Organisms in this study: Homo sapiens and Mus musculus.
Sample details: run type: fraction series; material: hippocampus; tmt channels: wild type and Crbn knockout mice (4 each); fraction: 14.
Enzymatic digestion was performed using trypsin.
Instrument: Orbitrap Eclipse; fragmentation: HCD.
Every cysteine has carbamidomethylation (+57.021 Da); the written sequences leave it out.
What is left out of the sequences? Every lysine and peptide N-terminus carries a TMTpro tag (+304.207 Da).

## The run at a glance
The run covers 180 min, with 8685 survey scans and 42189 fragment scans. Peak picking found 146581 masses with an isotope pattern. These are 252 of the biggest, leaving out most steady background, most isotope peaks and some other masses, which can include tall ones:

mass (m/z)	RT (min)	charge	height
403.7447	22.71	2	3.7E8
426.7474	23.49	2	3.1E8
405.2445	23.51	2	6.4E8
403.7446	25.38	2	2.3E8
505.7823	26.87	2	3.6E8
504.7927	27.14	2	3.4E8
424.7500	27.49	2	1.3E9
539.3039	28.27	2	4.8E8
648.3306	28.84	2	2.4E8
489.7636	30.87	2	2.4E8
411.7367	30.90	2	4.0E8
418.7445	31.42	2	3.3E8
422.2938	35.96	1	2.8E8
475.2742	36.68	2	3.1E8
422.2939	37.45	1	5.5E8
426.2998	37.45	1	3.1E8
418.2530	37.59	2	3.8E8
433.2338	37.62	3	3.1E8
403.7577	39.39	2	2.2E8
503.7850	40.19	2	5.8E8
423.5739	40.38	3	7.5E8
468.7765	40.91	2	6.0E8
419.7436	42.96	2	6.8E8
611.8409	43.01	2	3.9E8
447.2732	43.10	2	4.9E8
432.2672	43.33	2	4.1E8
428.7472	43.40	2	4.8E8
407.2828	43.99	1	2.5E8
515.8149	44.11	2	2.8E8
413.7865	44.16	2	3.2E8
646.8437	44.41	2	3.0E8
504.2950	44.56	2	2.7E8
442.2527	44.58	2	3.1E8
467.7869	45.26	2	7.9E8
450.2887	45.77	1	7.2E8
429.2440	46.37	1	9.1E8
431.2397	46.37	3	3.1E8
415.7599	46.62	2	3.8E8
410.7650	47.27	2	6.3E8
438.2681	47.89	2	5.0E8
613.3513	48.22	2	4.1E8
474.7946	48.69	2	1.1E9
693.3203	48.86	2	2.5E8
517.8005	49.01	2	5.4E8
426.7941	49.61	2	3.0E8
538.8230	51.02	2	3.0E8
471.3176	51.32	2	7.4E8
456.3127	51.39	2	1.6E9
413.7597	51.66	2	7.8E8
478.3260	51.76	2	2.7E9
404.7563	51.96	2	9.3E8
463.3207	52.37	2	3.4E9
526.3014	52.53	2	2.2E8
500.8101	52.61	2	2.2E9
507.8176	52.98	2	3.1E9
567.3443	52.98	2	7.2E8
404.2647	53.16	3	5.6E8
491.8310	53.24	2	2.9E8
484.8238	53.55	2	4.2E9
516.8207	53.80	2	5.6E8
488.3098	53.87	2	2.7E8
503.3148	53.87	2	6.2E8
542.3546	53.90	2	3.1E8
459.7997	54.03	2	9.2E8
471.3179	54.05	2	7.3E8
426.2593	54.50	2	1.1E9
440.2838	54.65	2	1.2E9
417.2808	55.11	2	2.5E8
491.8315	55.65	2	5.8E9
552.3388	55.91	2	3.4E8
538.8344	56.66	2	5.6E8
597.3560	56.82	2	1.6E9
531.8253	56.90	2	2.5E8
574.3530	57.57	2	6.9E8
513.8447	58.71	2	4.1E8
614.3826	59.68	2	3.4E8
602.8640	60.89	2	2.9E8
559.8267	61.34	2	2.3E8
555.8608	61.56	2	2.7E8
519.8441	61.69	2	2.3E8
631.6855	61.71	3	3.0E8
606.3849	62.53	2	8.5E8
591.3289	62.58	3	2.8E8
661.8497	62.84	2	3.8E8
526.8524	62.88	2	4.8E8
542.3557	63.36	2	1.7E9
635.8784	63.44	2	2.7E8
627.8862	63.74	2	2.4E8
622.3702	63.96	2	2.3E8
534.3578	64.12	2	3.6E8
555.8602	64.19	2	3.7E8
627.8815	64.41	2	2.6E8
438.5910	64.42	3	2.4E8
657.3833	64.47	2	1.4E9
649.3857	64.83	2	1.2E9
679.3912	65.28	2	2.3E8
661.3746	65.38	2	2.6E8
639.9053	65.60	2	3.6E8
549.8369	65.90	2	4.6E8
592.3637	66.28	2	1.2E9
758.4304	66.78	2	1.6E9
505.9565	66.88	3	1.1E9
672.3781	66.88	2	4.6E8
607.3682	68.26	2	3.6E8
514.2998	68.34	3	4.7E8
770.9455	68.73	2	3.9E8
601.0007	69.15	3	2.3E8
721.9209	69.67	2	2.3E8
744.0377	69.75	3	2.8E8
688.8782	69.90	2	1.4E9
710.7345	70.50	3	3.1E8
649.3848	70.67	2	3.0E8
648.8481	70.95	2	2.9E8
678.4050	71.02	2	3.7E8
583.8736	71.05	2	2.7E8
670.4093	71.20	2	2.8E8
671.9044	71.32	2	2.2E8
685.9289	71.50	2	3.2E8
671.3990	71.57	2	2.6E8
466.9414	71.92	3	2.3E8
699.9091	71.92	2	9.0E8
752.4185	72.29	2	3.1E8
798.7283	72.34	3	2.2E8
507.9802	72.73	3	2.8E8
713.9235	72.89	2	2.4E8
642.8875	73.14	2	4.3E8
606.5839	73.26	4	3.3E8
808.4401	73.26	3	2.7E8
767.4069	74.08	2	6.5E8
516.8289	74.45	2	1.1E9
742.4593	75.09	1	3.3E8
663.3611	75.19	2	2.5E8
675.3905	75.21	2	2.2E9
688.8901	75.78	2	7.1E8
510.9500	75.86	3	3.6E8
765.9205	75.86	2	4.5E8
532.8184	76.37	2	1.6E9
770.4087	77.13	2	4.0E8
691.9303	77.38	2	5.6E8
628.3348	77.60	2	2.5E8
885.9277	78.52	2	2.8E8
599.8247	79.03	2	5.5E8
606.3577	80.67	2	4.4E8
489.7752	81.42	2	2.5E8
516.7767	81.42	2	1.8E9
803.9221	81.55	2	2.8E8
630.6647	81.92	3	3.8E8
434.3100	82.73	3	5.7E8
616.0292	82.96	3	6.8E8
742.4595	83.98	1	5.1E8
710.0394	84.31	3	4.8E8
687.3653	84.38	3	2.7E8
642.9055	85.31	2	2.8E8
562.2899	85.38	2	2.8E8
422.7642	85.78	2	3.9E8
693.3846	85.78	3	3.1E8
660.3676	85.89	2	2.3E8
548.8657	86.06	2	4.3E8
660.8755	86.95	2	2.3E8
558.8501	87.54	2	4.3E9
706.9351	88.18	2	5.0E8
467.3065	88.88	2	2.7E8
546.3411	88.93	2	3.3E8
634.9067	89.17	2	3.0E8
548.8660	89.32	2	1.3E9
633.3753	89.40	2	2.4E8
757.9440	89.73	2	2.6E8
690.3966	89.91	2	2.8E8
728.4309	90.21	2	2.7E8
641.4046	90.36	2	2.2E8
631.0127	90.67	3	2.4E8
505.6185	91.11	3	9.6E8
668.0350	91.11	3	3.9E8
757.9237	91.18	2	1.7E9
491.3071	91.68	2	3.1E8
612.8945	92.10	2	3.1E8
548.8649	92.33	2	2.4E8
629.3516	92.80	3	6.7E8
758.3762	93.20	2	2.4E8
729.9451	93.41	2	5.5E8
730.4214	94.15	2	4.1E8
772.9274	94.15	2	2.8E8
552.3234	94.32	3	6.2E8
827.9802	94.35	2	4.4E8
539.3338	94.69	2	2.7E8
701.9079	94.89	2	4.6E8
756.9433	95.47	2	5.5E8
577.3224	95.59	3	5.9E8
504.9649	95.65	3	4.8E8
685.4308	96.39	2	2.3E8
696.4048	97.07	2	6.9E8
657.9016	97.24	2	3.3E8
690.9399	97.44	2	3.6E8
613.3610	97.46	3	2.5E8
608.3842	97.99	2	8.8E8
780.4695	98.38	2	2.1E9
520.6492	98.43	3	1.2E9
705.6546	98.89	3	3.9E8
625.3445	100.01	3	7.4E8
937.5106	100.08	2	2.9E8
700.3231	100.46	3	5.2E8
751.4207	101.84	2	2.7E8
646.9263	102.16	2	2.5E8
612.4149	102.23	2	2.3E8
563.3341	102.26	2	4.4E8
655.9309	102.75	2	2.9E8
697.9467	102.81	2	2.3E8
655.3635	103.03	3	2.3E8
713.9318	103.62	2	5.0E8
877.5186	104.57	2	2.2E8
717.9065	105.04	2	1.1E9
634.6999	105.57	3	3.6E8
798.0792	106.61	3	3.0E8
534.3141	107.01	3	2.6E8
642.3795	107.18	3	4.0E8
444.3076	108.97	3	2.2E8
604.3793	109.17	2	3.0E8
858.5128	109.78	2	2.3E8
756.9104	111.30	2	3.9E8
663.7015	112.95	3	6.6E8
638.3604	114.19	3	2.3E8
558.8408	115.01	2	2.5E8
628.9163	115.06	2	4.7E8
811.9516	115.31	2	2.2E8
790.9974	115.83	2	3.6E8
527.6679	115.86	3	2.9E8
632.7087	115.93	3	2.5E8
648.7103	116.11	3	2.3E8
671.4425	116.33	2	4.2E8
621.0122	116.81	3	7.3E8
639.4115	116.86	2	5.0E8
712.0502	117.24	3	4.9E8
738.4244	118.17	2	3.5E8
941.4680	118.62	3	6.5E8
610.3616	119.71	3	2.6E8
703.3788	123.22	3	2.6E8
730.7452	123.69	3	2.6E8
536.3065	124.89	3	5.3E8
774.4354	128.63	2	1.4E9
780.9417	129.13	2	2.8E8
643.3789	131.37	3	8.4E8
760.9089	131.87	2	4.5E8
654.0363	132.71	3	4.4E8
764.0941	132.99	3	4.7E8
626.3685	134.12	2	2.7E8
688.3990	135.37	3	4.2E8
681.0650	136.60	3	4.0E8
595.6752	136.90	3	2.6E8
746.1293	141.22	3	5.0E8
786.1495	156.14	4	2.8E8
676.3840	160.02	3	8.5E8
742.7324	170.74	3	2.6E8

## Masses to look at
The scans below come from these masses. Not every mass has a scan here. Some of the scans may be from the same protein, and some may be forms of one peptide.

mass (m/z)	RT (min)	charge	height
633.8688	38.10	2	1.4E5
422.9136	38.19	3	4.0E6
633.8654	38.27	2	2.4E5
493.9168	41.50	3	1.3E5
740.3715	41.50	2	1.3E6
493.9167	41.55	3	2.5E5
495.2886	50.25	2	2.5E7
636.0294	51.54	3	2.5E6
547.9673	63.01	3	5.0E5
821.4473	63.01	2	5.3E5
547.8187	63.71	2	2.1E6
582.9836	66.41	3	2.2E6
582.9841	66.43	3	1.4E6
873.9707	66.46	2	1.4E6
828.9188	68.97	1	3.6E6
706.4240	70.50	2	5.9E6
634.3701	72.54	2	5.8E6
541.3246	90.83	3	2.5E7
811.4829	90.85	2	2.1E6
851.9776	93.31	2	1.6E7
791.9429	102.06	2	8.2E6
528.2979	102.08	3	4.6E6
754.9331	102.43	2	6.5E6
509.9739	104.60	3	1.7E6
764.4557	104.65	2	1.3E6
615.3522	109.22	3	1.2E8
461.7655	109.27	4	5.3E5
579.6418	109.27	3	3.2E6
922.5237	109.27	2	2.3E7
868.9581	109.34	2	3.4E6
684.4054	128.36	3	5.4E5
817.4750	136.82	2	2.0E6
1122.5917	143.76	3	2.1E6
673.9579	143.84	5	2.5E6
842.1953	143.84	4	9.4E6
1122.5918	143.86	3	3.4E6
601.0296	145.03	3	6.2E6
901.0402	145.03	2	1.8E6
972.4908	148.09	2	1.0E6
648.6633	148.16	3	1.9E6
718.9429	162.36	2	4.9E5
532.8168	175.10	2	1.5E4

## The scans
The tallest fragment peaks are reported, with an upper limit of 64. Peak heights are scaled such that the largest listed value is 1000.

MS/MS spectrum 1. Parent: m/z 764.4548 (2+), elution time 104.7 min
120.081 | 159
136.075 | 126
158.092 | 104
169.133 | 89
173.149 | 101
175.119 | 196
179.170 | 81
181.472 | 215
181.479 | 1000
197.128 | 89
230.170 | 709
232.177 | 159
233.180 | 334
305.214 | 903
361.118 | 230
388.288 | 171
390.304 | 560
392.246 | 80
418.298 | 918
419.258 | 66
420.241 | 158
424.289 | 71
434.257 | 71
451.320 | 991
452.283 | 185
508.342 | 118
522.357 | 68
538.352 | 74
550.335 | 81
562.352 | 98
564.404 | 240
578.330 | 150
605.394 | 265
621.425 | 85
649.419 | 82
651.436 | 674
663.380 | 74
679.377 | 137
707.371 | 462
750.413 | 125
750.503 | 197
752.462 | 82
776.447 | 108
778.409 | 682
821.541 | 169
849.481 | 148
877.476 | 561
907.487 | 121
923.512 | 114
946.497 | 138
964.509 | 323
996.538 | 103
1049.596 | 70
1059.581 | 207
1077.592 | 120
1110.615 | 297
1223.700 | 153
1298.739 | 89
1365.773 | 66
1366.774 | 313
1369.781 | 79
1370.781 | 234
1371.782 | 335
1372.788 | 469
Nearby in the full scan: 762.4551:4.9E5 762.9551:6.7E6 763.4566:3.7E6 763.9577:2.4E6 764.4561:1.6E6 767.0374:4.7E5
Fragment ions: 305.214 = whole tag | 361.118 = int CEA | 390.304 = a1 | 418.298 = b1 | 451.320 = y1 | 550.335 = a2 | 564.404 = y2 | 578.330 = b2 | 651.436 = y3 | 679.377 = a3 | 707.371 = b3 | 750.413 = a4 | 750.503 = y4 | 778.409 = b4 | 821.541 = y5 | 849.481 = a5 | 877.476 = b5 | 946.497 = b6-H2O | 964.509 = b6 | 1049.596 = a7 | 1059.581 = b7-H2O | 1077.592 = b7 | 1110.615 = y7
Assignment: ICEAVSLK
How sure: 0.99

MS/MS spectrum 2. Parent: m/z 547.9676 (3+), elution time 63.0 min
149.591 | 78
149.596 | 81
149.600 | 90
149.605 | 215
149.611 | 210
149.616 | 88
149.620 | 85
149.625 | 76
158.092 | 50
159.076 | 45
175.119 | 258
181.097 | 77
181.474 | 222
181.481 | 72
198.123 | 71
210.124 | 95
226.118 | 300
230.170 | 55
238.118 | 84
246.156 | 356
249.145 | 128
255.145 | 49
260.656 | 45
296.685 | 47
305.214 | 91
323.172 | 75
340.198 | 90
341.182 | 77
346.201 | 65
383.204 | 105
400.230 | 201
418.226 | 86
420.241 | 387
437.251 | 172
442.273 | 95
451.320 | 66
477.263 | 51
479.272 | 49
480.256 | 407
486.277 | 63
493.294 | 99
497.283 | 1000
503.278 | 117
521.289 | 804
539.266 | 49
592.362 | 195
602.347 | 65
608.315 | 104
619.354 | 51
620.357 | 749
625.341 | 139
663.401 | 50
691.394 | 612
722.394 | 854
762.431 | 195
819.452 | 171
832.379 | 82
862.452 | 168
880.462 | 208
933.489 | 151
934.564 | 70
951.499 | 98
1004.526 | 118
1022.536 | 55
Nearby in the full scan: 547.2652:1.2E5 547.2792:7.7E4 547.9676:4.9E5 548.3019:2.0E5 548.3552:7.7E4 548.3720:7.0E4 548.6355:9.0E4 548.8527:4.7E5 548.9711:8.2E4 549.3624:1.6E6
Fragment ions: 158.092 = y1-NH3 | 159.076 = int GT | 175.119 = y1 | 198.123 = int PQ-CO | 226.118 = int PQ | 249.145 = y4²⁺ | 305.214 = whole tag | 323.172 = int PQP | 383.204 = y3-NH3 | 400.230 = y3 | 420.241 = b1 | 479.272 = y4-H2O | 480.256 = y4-NH3 | 493.294 = a2 | 497.283 = y4 | 503.278 = b2-H2O | 521.289 = b2 | 592.362 = a3 | 602.347 = b3-H2O | 608.315 = y5-NH3 | 620.357 = b3 | 625.341 = y5 | 663.401 = a4 | 691.394 = b4 | 722.394 = y6 | 762.431 = b5 | 819.452 = b6 | 862.452 = y8-H2O | 880.462 = y8 | 933.489 = y9-H2O | 951.499 = y9 | 1004.526 = y10-H2O | 1022.536 = y10
Assignment: DTVAAGTPQPPQR
How sure: 0.99

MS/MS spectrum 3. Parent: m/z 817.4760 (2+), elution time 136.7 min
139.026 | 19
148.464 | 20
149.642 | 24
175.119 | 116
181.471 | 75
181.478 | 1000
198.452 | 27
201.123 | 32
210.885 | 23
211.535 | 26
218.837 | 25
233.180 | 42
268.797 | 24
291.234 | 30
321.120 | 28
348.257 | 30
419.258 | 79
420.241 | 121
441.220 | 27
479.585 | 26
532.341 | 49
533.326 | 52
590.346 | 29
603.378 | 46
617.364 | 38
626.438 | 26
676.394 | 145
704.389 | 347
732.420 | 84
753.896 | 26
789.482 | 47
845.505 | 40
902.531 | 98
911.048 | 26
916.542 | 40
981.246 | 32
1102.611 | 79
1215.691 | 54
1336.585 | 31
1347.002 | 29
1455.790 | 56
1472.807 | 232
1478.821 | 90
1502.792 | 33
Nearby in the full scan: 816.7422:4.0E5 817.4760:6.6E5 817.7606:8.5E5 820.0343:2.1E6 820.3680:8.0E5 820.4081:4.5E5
Fragment ions: 175.119 = y1 | 419.258 = b1 | 532.341 = b2 | 603.378 = b3 | 617.364 = y5 | 732.420 = b4 | 845.505 = b5 | 902.531 = y8 | 916.542 = b6 | 1102.611 = y10 | 1215.691 = y11
Assignment: NIAELATLSLER
How sure: 0.99

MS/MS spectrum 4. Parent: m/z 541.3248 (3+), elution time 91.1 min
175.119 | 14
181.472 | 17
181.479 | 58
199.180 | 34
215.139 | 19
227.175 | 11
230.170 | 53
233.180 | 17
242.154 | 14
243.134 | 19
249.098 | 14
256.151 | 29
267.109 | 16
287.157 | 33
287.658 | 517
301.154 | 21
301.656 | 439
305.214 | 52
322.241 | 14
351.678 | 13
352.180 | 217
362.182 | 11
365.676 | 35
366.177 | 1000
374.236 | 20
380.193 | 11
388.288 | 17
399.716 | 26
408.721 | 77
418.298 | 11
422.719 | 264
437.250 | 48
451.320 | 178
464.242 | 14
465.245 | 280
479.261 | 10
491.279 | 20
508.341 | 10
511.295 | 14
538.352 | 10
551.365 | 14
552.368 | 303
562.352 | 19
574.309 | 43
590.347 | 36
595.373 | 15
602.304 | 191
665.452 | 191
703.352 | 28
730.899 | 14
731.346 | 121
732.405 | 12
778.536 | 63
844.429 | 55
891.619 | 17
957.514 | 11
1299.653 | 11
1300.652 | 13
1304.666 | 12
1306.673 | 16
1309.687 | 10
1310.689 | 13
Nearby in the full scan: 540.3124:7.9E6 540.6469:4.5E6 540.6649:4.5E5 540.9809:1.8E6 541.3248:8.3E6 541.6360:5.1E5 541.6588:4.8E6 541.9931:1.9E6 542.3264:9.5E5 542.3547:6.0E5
Fragment ions: 199.180 = int LI-CO | 215.139 = int IT | 227.175 = int LI | 243.134 = int EL | 249.098 = int HE-H2O | 267.109 = int HE | 301.656 = b2²⁺ | 305.214 = whole tag | 362.182 = int HEL-H2O | 366.177 = b3²⁺ | 380.193 = int HEL | 422.719 = b4²⁺ | 437.250 = a1 | 451.320 = y1 | 465.245 = b1 | 479.261 = b5²⁺ | 552.368 = y2 | 574.309 = a2 | 602.304 = b2 | 665.452 = y3 | 703.352 = a3 | 731.346 = b3 | 778.536 = y4 | 844.429 = b4 | 891.619 = y5 | 957.514 = b5
Assignment: CHELIITK
How sure: 0.99

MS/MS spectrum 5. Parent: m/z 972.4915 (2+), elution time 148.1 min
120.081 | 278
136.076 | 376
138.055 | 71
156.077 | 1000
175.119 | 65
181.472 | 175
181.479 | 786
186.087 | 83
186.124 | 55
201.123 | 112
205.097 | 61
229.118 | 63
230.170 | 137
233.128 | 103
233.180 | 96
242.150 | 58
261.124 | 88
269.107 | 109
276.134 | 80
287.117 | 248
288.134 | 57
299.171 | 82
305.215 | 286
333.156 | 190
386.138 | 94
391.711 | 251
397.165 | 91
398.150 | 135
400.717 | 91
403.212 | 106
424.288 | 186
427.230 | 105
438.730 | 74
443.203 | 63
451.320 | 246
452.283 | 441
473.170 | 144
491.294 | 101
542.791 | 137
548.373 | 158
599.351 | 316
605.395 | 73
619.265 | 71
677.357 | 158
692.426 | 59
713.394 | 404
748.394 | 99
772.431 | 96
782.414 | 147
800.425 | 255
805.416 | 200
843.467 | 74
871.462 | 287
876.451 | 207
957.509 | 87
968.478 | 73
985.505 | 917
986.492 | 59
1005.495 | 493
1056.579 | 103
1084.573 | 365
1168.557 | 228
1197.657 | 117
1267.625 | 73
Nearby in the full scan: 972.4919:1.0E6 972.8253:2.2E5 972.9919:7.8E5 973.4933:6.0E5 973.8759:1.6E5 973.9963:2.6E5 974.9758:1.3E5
Fragment ions: 120.081 = imm. F | 156.077 = y1 | 186.087 = int AN | 205.097 = int GF | 242.150 = int LQ | 269.107 = y2-H2O | 276.134 = int FQ | 287.117 = y2 | 299.171 = int LQG | 305.215 = whole tag | 333.156 = int QGF | 397.165 = y3-H2O | 398.150 = y3-NH3 | 424.288 = a1 | 452.283 = b1 | 599.351 = b2 | 619.265 = y5 | 713.394 = b3 | 772.431 = a4 | 782.414 = b4-H2O | 800.425 = b4 | 843.467 = a5 | 871.462 = b5 | 957.509 = a6 | 968.478 = b6-NH3 | 985.505 = b6 | 1056.579 = a7 | 1084.573 = b7 | 1197.657 = b8
Assignment: FFNSANVLQGFQMH
How sure: 0.99

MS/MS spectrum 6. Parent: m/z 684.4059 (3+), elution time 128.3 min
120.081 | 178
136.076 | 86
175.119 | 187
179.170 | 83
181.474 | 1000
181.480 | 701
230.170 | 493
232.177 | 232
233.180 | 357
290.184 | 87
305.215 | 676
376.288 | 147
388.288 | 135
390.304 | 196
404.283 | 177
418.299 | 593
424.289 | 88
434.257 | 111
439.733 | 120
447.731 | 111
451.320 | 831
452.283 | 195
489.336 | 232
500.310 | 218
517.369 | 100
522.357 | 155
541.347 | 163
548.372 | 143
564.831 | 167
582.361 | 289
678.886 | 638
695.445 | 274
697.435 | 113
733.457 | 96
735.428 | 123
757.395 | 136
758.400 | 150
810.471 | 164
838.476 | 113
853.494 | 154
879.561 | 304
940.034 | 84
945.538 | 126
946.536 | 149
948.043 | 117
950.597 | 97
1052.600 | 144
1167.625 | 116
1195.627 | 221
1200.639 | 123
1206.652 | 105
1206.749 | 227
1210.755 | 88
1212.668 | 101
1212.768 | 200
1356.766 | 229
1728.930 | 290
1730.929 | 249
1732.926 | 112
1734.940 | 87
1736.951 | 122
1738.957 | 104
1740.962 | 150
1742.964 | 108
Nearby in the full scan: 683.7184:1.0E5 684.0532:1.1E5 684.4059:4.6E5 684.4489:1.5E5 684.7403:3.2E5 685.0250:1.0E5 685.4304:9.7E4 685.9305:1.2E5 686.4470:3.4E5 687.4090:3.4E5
Fragment ions: 120.081 = imm. F | 305.215 = whole tag | 424.289 = a1 | 451.320 = y1 | 452.283 = b1 | 500.310 = b3²⁺ | 564.831 = b4²⁺ | 582.361 = y2 | 678.886 = b6²⁺ | 695.445 = y3 | 735.428 = b7²⁺ | 810.471 = y4 | 1052.600 = y6 | 1167.625 = y7 | 1356.766 = b6
Assignment: FKDELDIMK
How sure: 0.99

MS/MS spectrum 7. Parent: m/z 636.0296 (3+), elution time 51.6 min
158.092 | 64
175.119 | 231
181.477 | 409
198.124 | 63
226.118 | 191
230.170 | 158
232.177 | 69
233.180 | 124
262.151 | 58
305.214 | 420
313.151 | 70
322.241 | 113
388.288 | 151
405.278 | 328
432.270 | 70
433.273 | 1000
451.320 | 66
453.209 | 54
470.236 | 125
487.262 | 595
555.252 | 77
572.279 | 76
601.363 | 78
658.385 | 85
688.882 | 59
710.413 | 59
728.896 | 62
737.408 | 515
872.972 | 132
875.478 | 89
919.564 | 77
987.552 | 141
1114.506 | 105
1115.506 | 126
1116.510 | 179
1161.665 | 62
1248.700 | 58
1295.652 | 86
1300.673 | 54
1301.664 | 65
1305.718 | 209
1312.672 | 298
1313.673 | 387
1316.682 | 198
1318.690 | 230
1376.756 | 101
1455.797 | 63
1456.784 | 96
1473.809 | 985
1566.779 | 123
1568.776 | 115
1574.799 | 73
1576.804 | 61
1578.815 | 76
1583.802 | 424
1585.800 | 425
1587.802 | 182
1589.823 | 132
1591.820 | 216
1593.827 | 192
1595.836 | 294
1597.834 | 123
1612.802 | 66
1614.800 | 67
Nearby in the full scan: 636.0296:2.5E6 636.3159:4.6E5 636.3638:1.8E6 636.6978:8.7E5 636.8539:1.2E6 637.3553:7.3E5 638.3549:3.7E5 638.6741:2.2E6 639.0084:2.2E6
Fragment ions: 158.092 = y1-NH3 | 175.119 = y1 | 198.124 = int PQ-CO | 226.118 = int PQ | 262.151 = y2 | 305.214 = whole tag | 313.151 = int PQS | 405.278 = a1 | 433.273 = b1 | 470.236 = y4-NH3 | 487.262 = y4 | 555.252 = int PAGSNQ | 601.363 = b3 | 658.385 = b4 | 688.882 = y10²⁺ | 710.413 = b8²⁺ | 728.896 = y11-NH3²⁺ | 737.408 = y11²⁺ | 919.564 = y5 | 1161.665 = y7 | 1248.700 = y8 | 1305.718 = y9 | 1376.756 = y10 | 1455.797 = y11-H2O | 1456.784 = y11-NH3 | 1473.809 = y11
Assignment: QPAGSNQKPQSR
How sure: 0.99

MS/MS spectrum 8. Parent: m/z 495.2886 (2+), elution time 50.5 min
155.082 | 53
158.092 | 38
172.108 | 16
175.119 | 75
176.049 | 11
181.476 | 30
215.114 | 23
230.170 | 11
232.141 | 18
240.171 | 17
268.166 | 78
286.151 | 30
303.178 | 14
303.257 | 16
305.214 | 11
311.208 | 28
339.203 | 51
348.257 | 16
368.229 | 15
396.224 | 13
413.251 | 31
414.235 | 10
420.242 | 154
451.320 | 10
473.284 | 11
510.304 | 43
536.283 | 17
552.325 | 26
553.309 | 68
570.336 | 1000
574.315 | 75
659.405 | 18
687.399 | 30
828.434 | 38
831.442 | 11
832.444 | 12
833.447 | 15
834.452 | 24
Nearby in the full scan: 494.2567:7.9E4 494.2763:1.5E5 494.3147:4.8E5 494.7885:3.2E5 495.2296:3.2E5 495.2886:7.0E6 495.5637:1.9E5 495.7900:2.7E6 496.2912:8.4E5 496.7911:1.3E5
Fragment ions: 155.082 = int PG | 158.092 = y1-NH3 | 175.119 = y1 | 215.114 = y2-NH3 | 232.141 = y2 | 268.166 = int PGL | 286.151 = y3-NH3 | 303.178 = y3 | 305.214 = whole tag | 339.203 = int PGLA | 396.224 = int PGLAG | 420.242 = b1 | 473.284 = y5 | 553.309 = y6-NH3 | 570.336 = y6 | 574.315 = b3 | 659.405 = a4 | 687.399 = b4
Assignment: DPGLAGR
How sure: 0.99

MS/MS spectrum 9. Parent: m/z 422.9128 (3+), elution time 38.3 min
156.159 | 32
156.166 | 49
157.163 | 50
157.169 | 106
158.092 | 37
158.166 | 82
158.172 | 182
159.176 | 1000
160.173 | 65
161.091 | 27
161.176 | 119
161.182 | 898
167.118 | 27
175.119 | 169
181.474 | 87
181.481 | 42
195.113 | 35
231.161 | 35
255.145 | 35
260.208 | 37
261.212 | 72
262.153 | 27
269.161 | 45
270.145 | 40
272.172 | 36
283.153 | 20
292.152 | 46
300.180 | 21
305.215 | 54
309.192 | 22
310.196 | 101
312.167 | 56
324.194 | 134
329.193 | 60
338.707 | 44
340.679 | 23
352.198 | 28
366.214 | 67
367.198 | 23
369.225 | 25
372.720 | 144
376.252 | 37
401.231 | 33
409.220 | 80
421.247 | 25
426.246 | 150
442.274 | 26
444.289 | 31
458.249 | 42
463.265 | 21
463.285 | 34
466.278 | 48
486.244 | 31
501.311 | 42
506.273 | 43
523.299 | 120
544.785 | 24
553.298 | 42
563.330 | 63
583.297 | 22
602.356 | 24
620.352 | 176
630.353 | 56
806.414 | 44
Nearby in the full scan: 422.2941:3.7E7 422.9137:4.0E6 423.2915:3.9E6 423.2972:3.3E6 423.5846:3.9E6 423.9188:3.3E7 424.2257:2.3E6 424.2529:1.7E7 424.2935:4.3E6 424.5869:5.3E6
Fragment ions: 158.092 = y1-NH3 | 175.119 = y1 | 231.161 = b1²⁺ | 262.153 = y5²⁺ | 305.215 = whole tag | 312.167 = y3-NH3 | 324.194 = b3²⁺ | 329.193 = y3 | 372.720 = b4²⁺ | 409.220 = y4-NH3 | 421.247 = b5²⁺ | 426.246 = y4 | 501.311 = b2-NH3 | 506.273 = y5-NH3 | 523.299 = y5 | 620.352 = y6 | 630.353 = b3-NH3 | 806.414 = y8
Assignment: RGEPPPPGR
How sure: 0.98

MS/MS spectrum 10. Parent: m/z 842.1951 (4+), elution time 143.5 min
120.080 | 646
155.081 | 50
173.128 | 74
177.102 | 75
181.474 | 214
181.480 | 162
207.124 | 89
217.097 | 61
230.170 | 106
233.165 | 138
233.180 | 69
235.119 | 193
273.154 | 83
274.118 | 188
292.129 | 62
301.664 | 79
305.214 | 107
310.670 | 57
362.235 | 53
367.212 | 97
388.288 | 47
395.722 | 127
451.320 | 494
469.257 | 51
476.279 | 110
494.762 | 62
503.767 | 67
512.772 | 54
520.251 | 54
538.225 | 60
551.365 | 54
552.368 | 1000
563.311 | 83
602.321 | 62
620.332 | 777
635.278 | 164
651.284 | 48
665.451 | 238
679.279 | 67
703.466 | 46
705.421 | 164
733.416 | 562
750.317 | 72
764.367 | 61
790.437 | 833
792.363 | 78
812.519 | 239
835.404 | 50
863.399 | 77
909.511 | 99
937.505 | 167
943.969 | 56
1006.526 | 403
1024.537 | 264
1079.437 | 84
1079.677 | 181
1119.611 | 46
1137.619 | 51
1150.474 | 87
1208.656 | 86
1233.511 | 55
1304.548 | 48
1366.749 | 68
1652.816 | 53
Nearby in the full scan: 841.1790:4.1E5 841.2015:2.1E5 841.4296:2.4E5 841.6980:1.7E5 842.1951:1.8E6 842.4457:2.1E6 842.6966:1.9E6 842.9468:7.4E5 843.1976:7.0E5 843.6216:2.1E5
Fragment ions: 120.080 = imm. F | 155.081 = int PG | 207.124 = int PH-CO | 235.119 = int PH | 274.118 = int GFS-H2O | 292.129 = int GFS | 305.214 = whole tag | 362.235 = b1 | 451.320 = y1 | 476.279 = b2 | 520.251 = int PHIGD | 552.368 = y2 | 563.311 = b3 | 602.321 = b4-H2O | 620.332 = b4 | 635.278 = int PHIGDD | 665.451 = y3 | 705.421 = a5 | 733.416 = b5 | 790.437 = b6 | 812.519 = y4 | 909.511 = a7 | 937.505 = b7 | 943.969 = b17²⁺ | 1006.526 = b8-H2O | 1024.537 = b8 | 1079.677 = y7 | 1119.611 = b9-H2O | 1137.619 = b9 | 1208.656 = b10 | 1366.749 = y10 | 1652.816 = b15
Assignment: GNSGLGFSIAGGTDNPHIGDDPGIFITK
How sure: 0.99

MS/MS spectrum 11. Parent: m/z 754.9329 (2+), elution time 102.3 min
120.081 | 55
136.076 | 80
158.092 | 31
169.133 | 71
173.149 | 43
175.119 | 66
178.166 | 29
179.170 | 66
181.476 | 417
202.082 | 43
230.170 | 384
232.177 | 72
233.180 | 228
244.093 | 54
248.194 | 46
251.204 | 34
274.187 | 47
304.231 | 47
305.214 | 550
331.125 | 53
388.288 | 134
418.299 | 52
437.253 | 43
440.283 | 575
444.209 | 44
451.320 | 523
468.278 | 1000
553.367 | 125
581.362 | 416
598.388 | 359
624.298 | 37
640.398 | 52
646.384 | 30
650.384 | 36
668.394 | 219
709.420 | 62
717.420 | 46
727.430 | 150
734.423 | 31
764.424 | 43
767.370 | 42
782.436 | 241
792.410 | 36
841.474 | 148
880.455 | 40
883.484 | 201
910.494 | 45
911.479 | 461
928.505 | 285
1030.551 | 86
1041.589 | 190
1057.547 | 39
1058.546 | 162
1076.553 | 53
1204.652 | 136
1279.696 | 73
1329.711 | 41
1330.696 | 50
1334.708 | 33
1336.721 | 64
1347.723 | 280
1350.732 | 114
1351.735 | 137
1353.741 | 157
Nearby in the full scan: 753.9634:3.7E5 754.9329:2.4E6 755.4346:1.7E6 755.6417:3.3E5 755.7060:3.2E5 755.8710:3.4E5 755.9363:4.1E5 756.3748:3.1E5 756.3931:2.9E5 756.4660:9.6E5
Fragment ions: 120.081 = imm. F | 136.076 = imm. Y | 202.082 = int SN | 244.093 = int NE | 305.214 = whole tag | 331.125 = int SNE | 440.283 = a1 | 444.209 = int ISNE | 451.320 = y1 | 468.278 = b1 | 553.367 = a2 | 581.362 = b2 | 598.388 = y2 | 640.398 = a3 | 650.384 = b3-H2O | 668.394 = b3 | 709.420 = y3-H2O | 727.430 = y3 | 764.424 = b4-H2O | 782.436 = b4 | 841.474 = y4 | 883.484 = a5 | 910.494 = y5-H2O | 911.479 = b5 | 928.505 = y5 | 1030.551 = a6 | 1041.589 = y6 | 1058.546 = b6
Assignment: YISNEFK
How sure: 0.50
Other contenders: YLSNEFK (confidence 0.50)
I/L variants: identical fragment masses.

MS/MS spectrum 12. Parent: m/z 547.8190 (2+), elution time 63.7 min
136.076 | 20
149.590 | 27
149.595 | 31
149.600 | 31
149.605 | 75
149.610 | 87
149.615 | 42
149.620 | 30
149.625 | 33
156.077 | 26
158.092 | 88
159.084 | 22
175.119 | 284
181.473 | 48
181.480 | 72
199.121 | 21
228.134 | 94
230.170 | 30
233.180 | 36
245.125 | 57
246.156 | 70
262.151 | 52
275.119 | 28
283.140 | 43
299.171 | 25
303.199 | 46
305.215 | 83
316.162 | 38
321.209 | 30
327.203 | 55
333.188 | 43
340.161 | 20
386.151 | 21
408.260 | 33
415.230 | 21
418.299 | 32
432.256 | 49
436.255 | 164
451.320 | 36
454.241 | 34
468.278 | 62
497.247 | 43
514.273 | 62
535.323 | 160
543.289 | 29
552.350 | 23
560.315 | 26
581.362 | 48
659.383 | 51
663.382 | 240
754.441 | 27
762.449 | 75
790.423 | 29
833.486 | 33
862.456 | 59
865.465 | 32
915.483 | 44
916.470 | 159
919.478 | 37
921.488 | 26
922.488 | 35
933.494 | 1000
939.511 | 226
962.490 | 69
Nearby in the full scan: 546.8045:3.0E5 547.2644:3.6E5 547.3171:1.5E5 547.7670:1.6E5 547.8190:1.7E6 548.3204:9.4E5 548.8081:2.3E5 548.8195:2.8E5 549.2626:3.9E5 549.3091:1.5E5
Fragment ions: 158.092 = y1-NH3 | 175.119 = y1 | 245.125 = y2-NH3 | 262.151 = y2 | 299.171 = int QVA | 305.215 = whole tag | 316.162 = y3-NH3 | 327.203 = int VQV | 333.188 = y3 | 408.260 = a1 | 415.230 = y4-NH3 | 432.256 = y4 | 436.255 = b1 | 535.323 = b2 | 543.289 = y5-NH3 | 560.315 = y5 | 659.383 = y6 | 663.382 = b3 | 762.449 = b4 | 833.486 = b5
Assignment: MVQVASR
How sure: 0.99

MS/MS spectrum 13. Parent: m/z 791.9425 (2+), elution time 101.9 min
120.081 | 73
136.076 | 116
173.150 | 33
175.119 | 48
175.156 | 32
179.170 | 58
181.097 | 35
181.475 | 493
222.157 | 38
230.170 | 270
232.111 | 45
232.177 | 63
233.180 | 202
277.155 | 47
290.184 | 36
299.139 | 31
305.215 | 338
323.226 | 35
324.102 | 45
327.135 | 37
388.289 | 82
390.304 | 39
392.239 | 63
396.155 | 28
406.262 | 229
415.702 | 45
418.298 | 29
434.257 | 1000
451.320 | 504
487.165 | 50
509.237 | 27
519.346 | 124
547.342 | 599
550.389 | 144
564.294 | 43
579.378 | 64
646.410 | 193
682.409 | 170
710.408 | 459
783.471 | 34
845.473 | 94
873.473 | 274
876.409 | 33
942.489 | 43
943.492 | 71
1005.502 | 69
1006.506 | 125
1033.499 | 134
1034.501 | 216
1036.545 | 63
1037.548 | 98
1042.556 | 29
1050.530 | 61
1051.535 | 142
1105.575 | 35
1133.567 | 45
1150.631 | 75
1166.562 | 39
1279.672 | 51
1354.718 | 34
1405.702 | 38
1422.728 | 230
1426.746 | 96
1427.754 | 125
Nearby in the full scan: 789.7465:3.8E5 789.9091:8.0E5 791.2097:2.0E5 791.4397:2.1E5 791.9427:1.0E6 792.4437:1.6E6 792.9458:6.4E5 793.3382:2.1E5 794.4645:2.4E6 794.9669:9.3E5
Fragment ions: 136.076 = imm. Y | 277.155 = int LY | 299.139 = int YY-CO | 305.215 = whole tag | 324.102 = int YC | 327.135 = int YY | 406.262 = a1 | 434.257 = b1 | 451.320 = y1 | 487.165 = int YYC | 519.346 = a2 | 547.342 = b2 | 550.389 = y2 | 682.409 = a3 | 710.408 = b3 | 845.473 = a4 | 873.473 = b4 | 1005.502 = a5 | 1033.499 = b5 | 1036.545 = y5
Assignment: ELYYCVK
How sure: 0.99

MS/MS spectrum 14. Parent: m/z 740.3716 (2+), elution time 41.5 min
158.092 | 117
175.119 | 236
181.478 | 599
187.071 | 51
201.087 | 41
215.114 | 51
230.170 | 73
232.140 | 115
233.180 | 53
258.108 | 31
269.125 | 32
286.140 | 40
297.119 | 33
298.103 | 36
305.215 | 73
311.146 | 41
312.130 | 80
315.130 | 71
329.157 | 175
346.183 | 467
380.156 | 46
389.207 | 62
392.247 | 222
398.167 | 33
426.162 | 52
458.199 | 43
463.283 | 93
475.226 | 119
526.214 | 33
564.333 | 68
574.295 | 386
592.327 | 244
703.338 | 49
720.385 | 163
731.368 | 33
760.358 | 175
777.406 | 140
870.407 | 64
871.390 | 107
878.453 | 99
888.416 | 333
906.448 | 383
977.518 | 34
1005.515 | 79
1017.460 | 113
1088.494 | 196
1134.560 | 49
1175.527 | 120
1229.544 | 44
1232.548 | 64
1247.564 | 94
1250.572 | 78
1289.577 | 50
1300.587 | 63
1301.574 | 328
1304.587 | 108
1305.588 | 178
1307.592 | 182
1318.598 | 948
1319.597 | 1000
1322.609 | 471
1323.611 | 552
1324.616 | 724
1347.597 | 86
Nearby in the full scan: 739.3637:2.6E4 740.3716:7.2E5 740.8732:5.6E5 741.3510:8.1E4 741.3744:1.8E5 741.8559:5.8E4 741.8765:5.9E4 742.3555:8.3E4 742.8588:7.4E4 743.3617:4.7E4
Fragment ions: 158.092 = y1-NH3 | 175.119 = y1 | 215.114 = y2-NH3 | 232.140 = y2 | 286.140 = int GEV | 297.119 = int EQG-H2O | 305.215 = whole tag | 315.130 = int EQG | 329.157 = y3-NH3 | 346.183 = y3 | 392.247 = b1 | 458.199 = y4-NH3 | 463.283 = b2 | 475.226 = y4 | 564.333 = a3 | 574.295 = y5 | 592.327 = b3 | 703.338 = y6 | 720.385 = b4 | 731.368 = prec-H2O²⁺ | 760.358 = y7 | 777.406 = b5 | 870.407 = y8-H2O | 871.390 = y8-NH3 | 878.453 = a6 | 888.416 = y8 | 906.448 = b6 | 977.518 = a7 | 1005.515 = b7 | 1017.460 = y9 | 1088.494 = y10 | 1134.560 = b8
Assignment: SAEQGEVENGR
How sure: 0.99

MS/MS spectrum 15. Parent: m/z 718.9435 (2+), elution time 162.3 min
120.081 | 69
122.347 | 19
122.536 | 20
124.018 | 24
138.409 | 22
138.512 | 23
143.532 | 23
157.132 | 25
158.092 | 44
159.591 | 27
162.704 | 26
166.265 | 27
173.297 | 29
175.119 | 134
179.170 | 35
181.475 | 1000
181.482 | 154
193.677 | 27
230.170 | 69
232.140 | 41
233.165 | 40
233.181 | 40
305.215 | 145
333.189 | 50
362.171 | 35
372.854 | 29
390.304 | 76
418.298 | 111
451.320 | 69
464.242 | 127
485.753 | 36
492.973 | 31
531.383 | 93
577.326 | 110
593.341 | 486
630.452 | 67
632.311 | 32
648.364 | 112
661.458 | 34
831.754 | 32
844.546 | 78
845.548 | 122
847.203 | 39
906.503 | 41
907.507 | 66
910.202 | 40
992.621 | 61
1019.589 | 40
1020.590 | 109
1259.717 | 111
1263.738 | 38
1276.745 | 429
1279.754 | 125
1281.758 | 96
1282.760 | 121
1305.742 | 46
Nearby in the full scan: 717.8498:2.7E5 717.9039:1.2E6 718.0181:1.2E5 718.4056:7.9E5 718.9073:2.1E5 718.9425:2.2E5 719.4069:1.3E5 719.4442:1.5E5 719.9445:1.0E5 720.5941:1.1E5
Fragment ions: 120.081 = imm. F | 158.092 = y1-NH3 | 175.119 = y1 | 232.140 = y2 | 305.215 = whole tag | 333.189 = y3 | 362.171 = int VDF | 390.304 = a1 | 418.298 = b1 | 531.383 = b2 | 593.341 = y5 | 630.452 = b3 | 844.546 = b5 | 906.503 = y8 | 1019.589 = y9
Assignment: ILVVDFLTGR
How sure: 0.99

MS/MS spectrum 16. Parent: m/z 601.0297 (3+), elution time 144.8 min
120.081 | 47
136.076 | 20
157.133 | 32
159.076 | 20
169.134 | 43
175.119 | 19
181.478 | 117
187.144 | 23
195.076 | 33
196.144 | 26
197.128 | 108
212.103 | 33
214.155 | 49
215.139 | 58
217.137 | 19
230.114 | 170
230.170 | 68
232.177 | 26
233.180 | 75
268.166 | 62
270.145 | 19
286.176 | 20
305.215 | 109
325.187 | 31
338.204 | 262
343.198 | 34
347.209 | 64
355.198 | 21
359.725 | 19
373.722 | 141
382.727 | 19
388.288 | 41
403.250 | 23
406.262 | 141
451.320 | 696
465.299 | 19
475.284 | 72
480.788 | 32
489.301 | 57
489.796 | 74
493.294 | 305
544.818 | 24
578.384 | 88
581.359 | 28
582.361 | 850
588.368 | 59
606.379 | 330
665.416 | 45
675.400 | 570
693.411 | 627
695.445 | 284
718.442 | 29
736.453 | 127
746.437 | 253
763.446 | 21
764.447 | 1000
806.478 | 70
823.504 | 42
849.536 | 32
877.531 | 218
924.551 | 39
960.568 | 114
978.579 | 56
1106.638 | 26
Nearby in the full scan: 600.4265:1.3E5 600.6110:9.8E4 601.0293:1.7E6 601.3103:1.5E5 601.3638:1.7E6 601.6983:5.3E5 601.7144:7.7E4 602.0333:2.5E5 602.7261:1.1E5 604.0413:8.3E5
Fragment ions: 159.076 = int SA | 187.144 = int LT-CO | 197.128 = int LT-H2O | 212.103 = int TQ-H2O | 215.139 = int LT | 230.114 = int TQ | 268.166 = int ALT-H2O | 286.176 = int ALT | 305.215 = whole tag | 325.187 = int LTQ-H2O | 343.198 = int LTQ | 406.262 = b1 | 451.320 = y1 | 465.299 = a2 | 475.284 = b2-H2O | 493.294 = b2 | 578.384 = a3 | 582.361 = y2 | 588.368 = b3-H2O | 606.379 = b3 | 665.416 = a4 | 675.400 = b4-H2O | 693.411 = b4 | 695.445 = y3 | 736.453 = a5 | 746.437 = b5-H2O | 764.447 = b5 | 806.478 = y4-NH3 | 823.504 = y4 | 849.536 = a6 | 877.531 = b6 | 924.551 = y5 | 960.568 = b7-H2O | 978.579 = b7 | 1106.638 = b8
Assignment: TSLSALTQLMK
How sure: 0.99

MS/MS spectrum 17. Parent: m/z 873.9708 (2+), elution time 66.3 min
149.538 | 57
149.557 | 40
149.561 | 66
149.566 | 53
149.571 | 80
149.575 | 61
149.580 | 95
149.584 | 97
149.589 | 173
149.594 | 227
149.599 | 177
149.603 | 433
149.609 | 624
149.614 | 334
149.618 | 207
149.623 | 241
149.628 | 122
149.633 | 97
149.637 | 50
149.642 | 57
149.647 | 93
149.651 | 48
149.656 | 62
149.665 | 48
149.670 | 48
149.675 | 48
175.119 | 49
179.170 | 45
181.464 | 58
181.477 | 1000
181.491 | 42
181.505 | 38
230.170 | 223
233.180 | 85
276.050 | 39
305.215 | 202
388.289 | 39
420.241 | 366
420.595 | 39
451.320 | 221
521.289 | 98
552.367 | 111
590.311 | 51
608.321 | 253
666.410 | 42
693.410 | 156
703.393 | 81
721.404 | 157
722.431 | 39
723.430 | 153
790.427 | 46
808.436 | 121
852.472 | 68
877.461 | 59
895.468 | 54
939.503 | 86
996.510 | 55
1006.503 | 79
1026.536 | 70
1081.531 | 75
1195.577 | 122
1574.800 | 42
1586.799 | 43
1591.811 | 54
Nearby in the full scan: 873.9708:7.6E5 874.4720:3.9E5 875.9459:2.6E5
Fragment ions: 305.215 = whole tag | 420.241 = b1 | 451.320 = y1 | 521.289 = b2 | 552.367 = y2 | 590.311 = b3-H2O | 608.321 = b3 | 666.410 = y3 | 693.410 = a4 | 703.393 = b4-H2O | 721.404 = b4 | 723.430 = y4 | 790.427 = b5-H2O | 808.436 = b5 | 852.472 = y5 | 877.461 = b6-H2O | 895.468 = b6 | 939.503 = y6 | 1006.503 = b7-H2O | 1026.536 = y7 | 1081.531 = b8 | 1195.577 = b9
Assignment: DTSLSSEGNTK
How sure: 0.99

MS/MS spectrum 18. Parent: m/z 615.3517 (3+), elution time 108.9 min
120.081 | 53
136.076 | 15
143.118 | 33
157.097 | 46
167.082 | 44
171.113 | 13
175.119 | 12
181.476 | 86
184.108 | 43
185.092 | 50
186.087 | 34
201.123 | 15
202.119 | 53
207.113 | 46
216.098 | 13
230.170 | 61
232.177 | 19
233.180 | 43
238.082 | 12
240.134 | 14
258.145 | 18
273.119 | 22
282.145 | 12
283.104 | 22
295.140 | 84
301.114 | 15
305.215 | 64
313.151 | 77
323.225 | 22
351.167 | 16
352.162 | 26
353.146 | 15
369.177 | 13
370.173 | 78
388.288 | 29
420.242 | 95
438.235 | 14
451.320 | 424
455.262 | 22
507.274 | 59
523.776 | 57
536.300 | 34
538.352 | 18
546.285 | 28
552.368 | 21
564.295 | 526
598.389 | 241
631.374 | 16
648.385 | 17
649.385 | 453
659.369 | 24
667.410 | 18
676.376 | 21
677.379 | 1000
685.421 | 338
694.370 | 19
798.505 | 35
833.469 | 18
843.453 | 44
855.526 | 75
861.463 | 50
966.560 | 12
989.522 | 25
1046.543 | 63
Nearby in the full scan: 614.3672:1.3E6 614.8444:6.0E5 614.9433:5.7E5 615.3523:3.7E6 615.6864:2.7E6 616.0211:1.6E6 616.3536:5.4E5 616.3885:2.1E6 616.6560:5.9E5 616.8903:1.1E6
Fragment ions: 120.081 = imm. F | 143.118 = int GL-CO | 157.097 = int PS-CO | 167.082 = int PS-H2O | 171.113 = int GL | 185.092 = int PS | 186.087 = int QG | 201.123 = int LS | 216.098 = int SQ | 240.134 = int SGL-H2O | 258.145 = int SGL | 273.119 = int SQG | 295.140 = int PSQ-H2O | 305.215 = whole tag | 313.151 = int PSQ | 370.173 = int PSQG | 420.242 = b1 | 451.320 = y1 | 507.274 = b2 | 536.300 = a3 | 546.285 = b3-H2O | 564.295 = b3 | 598.389 = y2 | 649.385 = a4 | 659.369 = b4-H2O | 667.410 = y3-H2O | 677.379 = b4 | 685.421 = y3 | 798.505 = y4 | 833.469 = a6 | 843.453 = b6-H2O | 855.526 = y5 | 861.463 = b6 | 966.560 = y6-NH3 | 989.522 = b7 | 1046.543 = b8
Assignment: DSGLPSQGLSFK
How sure: 0.99

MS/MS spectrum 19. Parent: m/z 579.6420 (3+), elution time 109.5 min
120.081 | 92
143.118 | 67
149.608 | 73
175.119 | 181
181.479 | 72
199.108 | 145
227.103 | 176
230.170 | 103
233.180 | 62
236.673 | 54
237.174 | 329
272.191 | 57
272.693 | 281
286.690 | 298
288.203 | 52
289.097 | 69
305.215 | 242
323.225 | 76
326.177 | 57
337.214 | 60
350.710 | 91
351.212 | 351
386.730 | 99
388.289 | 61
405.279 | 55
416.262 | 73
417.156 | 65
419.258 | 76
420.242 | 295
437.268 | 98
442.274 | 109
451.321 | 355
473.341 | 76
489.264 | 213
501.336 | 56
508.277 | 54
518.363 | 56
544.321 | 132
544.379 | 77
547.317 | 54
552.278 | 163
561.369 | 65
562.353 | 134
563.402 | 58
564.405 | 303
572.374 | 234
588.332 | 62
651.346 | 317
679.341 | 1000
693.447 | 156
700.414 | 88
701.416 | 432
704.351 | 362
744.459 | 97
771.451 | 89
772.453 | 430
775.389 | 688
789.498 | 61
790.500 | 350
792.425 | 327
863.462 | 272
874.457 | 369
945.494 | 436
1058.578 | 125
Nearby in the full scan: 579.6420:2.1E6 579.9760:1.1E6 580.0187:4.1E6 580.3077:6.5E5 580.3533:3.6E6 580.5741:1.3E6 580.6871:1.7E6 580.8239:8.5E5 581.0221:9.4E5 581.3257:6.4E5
Fragment ions: 175.119 = y1 | 288.203 = y2 | 289.097 = int CQ | 305.215 = whole tag | 416.262 = y3 | 417.156 = int CQQ | 420.242 = b1 | 544.321 = y4 | 552.278 = a2 | 651.346 = a3 | 679.341 = b3 | 704.351 = y5 | 775.389 = y6 | 792.425 = b4 | 863.462 = b5 | 874.457 = y7 | 945.494 = y8 | 1058.578 = y9
Assignment: DCVLAVACQQLR
How sure: 0.99

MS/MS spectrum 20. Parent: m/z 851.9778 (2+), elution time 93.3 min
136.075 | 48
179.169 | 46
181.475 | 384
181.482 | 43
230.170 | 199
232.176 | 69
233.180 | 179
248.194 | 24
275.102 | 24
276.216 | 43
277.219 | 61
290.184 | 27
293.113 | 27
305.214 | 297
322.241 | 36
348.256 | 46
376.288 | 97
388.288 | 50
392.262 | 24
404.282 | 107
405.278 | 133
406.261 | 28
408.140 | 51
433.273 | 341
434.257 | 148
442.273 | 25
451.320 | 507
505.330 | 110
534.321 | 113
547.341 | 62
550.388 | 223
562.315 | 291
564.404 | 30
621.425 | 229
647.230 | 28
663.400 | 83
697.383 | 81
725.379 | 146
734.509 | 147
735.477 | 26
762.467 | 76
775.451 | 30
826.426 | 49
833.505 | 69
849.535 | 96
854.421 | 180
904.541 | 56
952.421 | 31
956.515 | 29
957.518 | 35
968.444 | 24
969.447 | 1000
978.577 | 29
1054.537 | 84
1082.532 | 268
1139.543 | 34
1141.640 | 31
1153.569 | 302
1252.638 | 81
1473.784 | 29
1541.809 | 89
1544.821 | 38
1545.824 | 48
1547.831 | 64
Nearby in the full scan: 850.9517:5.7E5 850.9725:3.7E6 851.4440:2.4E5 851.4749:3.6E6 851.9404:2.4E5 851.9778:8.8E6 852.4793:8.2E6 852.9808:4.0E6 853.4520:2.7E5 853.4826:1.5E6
Fragment ions: 136.075 = imm. Y | 275.102 = int EY-H2O | 293.113 = int EY | 305.214 = whole tag | 405.278 = a1 | 408.140 = int YED | 433.273 = b1 | 451.320 = y1 | 534.321 = a2 | 550.388 = y2 | 562.315 = b2 | 621.425 = y3 | 697.383 = a3 | 725.379 = b3 | 734.509 = y4 | 826.426 = a4 | 849.535 = y5 | 854.421 = b4 | 952.421 = b5-NH3 | 969.447 = b5 | 978.577 = y6 | 1054.537 = a6 | 1082.532 = b6 | 1141.640 = y7 | 1153.569 = b7 | 1252.638 = b8
Assignment: QEYEDIAVK
How sure: 0.99

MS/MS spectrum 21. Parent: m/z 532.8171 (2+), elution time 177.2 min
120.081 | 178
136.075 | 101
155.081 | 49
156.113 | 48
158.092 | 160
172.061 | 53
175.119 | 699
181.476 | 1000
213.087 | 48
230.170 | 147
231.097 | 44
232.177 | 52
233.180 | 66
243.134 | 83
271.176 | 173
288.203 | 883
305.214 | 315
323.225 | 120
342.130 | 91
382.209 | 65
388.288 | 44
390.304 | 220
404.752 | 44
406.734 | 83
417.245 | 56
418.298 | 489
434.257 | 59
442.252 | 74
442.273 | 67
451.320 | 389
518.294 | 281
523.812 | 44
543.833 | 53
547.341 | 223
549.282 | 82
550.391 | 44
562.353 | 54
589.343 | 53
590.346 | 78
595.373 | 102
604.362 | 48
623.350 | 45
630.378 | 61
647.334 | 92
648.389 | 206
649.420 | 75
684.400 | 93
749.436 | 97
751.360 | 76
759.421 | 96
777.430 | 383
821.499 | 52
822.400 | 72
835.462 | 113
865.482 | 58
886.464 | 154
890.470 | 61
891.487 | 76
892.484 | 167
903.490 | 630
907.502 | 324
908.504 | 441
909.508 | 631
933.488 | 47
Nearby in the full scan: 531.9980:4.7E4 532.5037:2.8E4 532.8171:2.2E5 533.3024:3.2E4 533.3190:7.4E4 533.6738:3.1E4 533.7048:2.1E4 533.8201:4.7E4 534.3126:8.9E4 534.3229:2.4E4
Fragment ions: none
Assignment: no peptide assigned

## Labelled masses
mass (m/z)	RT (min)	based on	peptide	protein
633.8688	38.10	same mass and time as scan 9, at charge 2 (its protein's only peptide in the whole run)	RGEPPPPGR	Srgap1 (rests on one peptide)
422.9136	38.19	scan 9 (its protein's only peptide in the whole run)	RGEPPPPGR	Srgap1 (rests on one peptide)
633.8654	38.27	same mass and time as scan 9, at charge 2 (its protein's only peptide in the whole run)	RGEPPPPGR	Srgap1 (rests on one peptide)
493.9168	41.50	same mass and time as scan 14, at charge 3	SAEQGEVENGR	Trappc6b
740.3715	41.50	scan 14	SAEQGEVENGR	Trappc6b
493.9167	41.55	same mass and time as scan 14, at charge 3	SAEQGEVENGR	Trappc6b
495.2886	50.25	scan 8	DPGLAGR	Madd
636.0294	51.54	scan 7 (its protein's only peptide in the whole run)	QPAGSNQKPQSR	Nolc1 (rests on one peptide)
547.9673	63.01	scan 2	DTVAAGTPQPPQR	Tcf20
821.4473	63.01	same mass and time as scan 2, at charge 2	DTVAAGTPQPPQR	Tcf20
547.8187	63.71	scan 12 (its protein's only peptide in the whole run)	MVQVASR	Xdh (rests on one peptide)
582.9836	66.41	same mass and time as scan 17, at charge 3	DTSLSSEGNTK	Tcf20
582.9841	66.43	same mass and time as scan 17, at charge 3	DTSLSSEGNTK	Tcf20
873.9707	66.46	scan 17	DTSLSSEGNTK	Tcf20
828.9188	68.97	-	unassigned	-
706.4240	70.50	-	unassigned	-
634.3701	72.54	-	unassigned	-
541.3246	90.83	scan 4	CHELIITK	Prkce
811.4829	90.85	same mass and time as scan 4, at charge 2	CHELIITK	Prkce
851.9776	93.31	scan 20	QEYEDIAVK	Ogt
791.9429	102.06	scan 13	ELYYCVK	Madd
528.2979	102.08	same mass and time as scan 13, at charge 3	ELYYCVK	Madd
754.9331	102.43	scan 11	YISNEFK (I or L uncertain)	Clstn1
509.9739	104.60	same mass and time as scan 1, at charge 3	ICEAVSLK	Prkce
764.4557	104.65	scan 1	ICEAVSLK	Prkce
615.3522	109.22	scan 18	DSGLPSQGLSFK	Dlg2
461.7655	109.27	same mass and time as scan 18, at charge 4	DSGLPSQGLSFK	Dlg2
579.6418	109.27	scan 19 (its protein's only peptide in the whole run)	DCVLAVACQQLR	Tbcc (rests on one peptide)
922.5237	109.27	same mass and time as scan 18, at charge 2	DSGLPSQGLSFK	Dlg2
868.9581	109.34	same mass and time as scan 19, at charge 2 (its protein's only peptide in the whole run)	DCVLAVACQQLR	Tbcc (rests on one peptide)
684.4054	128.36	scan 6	FKDELDIMK	Trappc6b
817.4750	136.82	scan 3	NIAELATLSLER	Ercc4
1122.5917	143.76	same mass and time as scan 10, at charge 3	GNSGLGFSIAGGTDNPHIGDDPGIFITK	Dlg2
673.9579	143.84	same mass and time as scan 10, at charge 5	GNSGLGFSIAGGTDNPHIGDDPGIFITK	Dlg2
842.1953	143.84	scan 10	GNSGLGFSIAGGTDNPHIGDDPGIFITK	Dlg2
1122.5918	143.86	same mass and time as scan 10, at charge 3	GNSGLGFSIAGGTDNPHIGDDPGIFITK	Dlg2
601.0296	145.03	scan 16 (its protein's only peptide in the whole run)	TSLSALTQLMK	Stxbp3 (rests on one peptide)
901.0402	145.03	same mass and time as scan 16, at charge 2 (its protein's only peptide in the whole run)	TSLSALTQLMK	Stxbp3 (rests on one peptide)
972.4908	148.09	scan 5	FFNSANVLQGFQMH	Madd
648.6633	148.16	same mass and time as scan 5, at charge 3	FFNSANVLQGFQMH	Madd
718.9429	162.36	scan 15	ILVVDFLTGR	Ercc4
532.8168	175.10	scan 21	unassigned	-

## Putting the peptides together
- Scans 1 and 4: 2 peptides of Protein kinase C epsilon type (Prkce, P16054). These scans cover residues 12-19 and 212-219 of its 737 residues.
- Scans 2 and 17: 2 peptides of Transcription factor 20 (Tcf20, Q9EPQ8). These scans cover residues 96-108 and 617-627 of its 1987 residues.
- Scans 3 and 15: 2 peptides of DNA repair endonuclease XPF (Ercc4, Q9QZD4). These scans cover residues 113-122 and 873-884 of its 917 residues.
- Scans 5, 8 and 13: 3 peptides of MAP kinase-activating death domain protein (Madd, Q80U28). These scans cover residues 495-508, 1070-1076 and 1513-1519 of its 1577 residues.
- Scans 6 and 14: 2 peptides of Trafficking protein particle complex subunit 6B (Trappc6b, Q9D289). These scans cover residues 21-31 and 58-66 of its 158 residues.
- Scans 10 and 18: 2 peptides of Disks large homolog 2 (Dlg2, Q91XM9). These scans cover residues 104-131 and 552-563 of its 852 residues.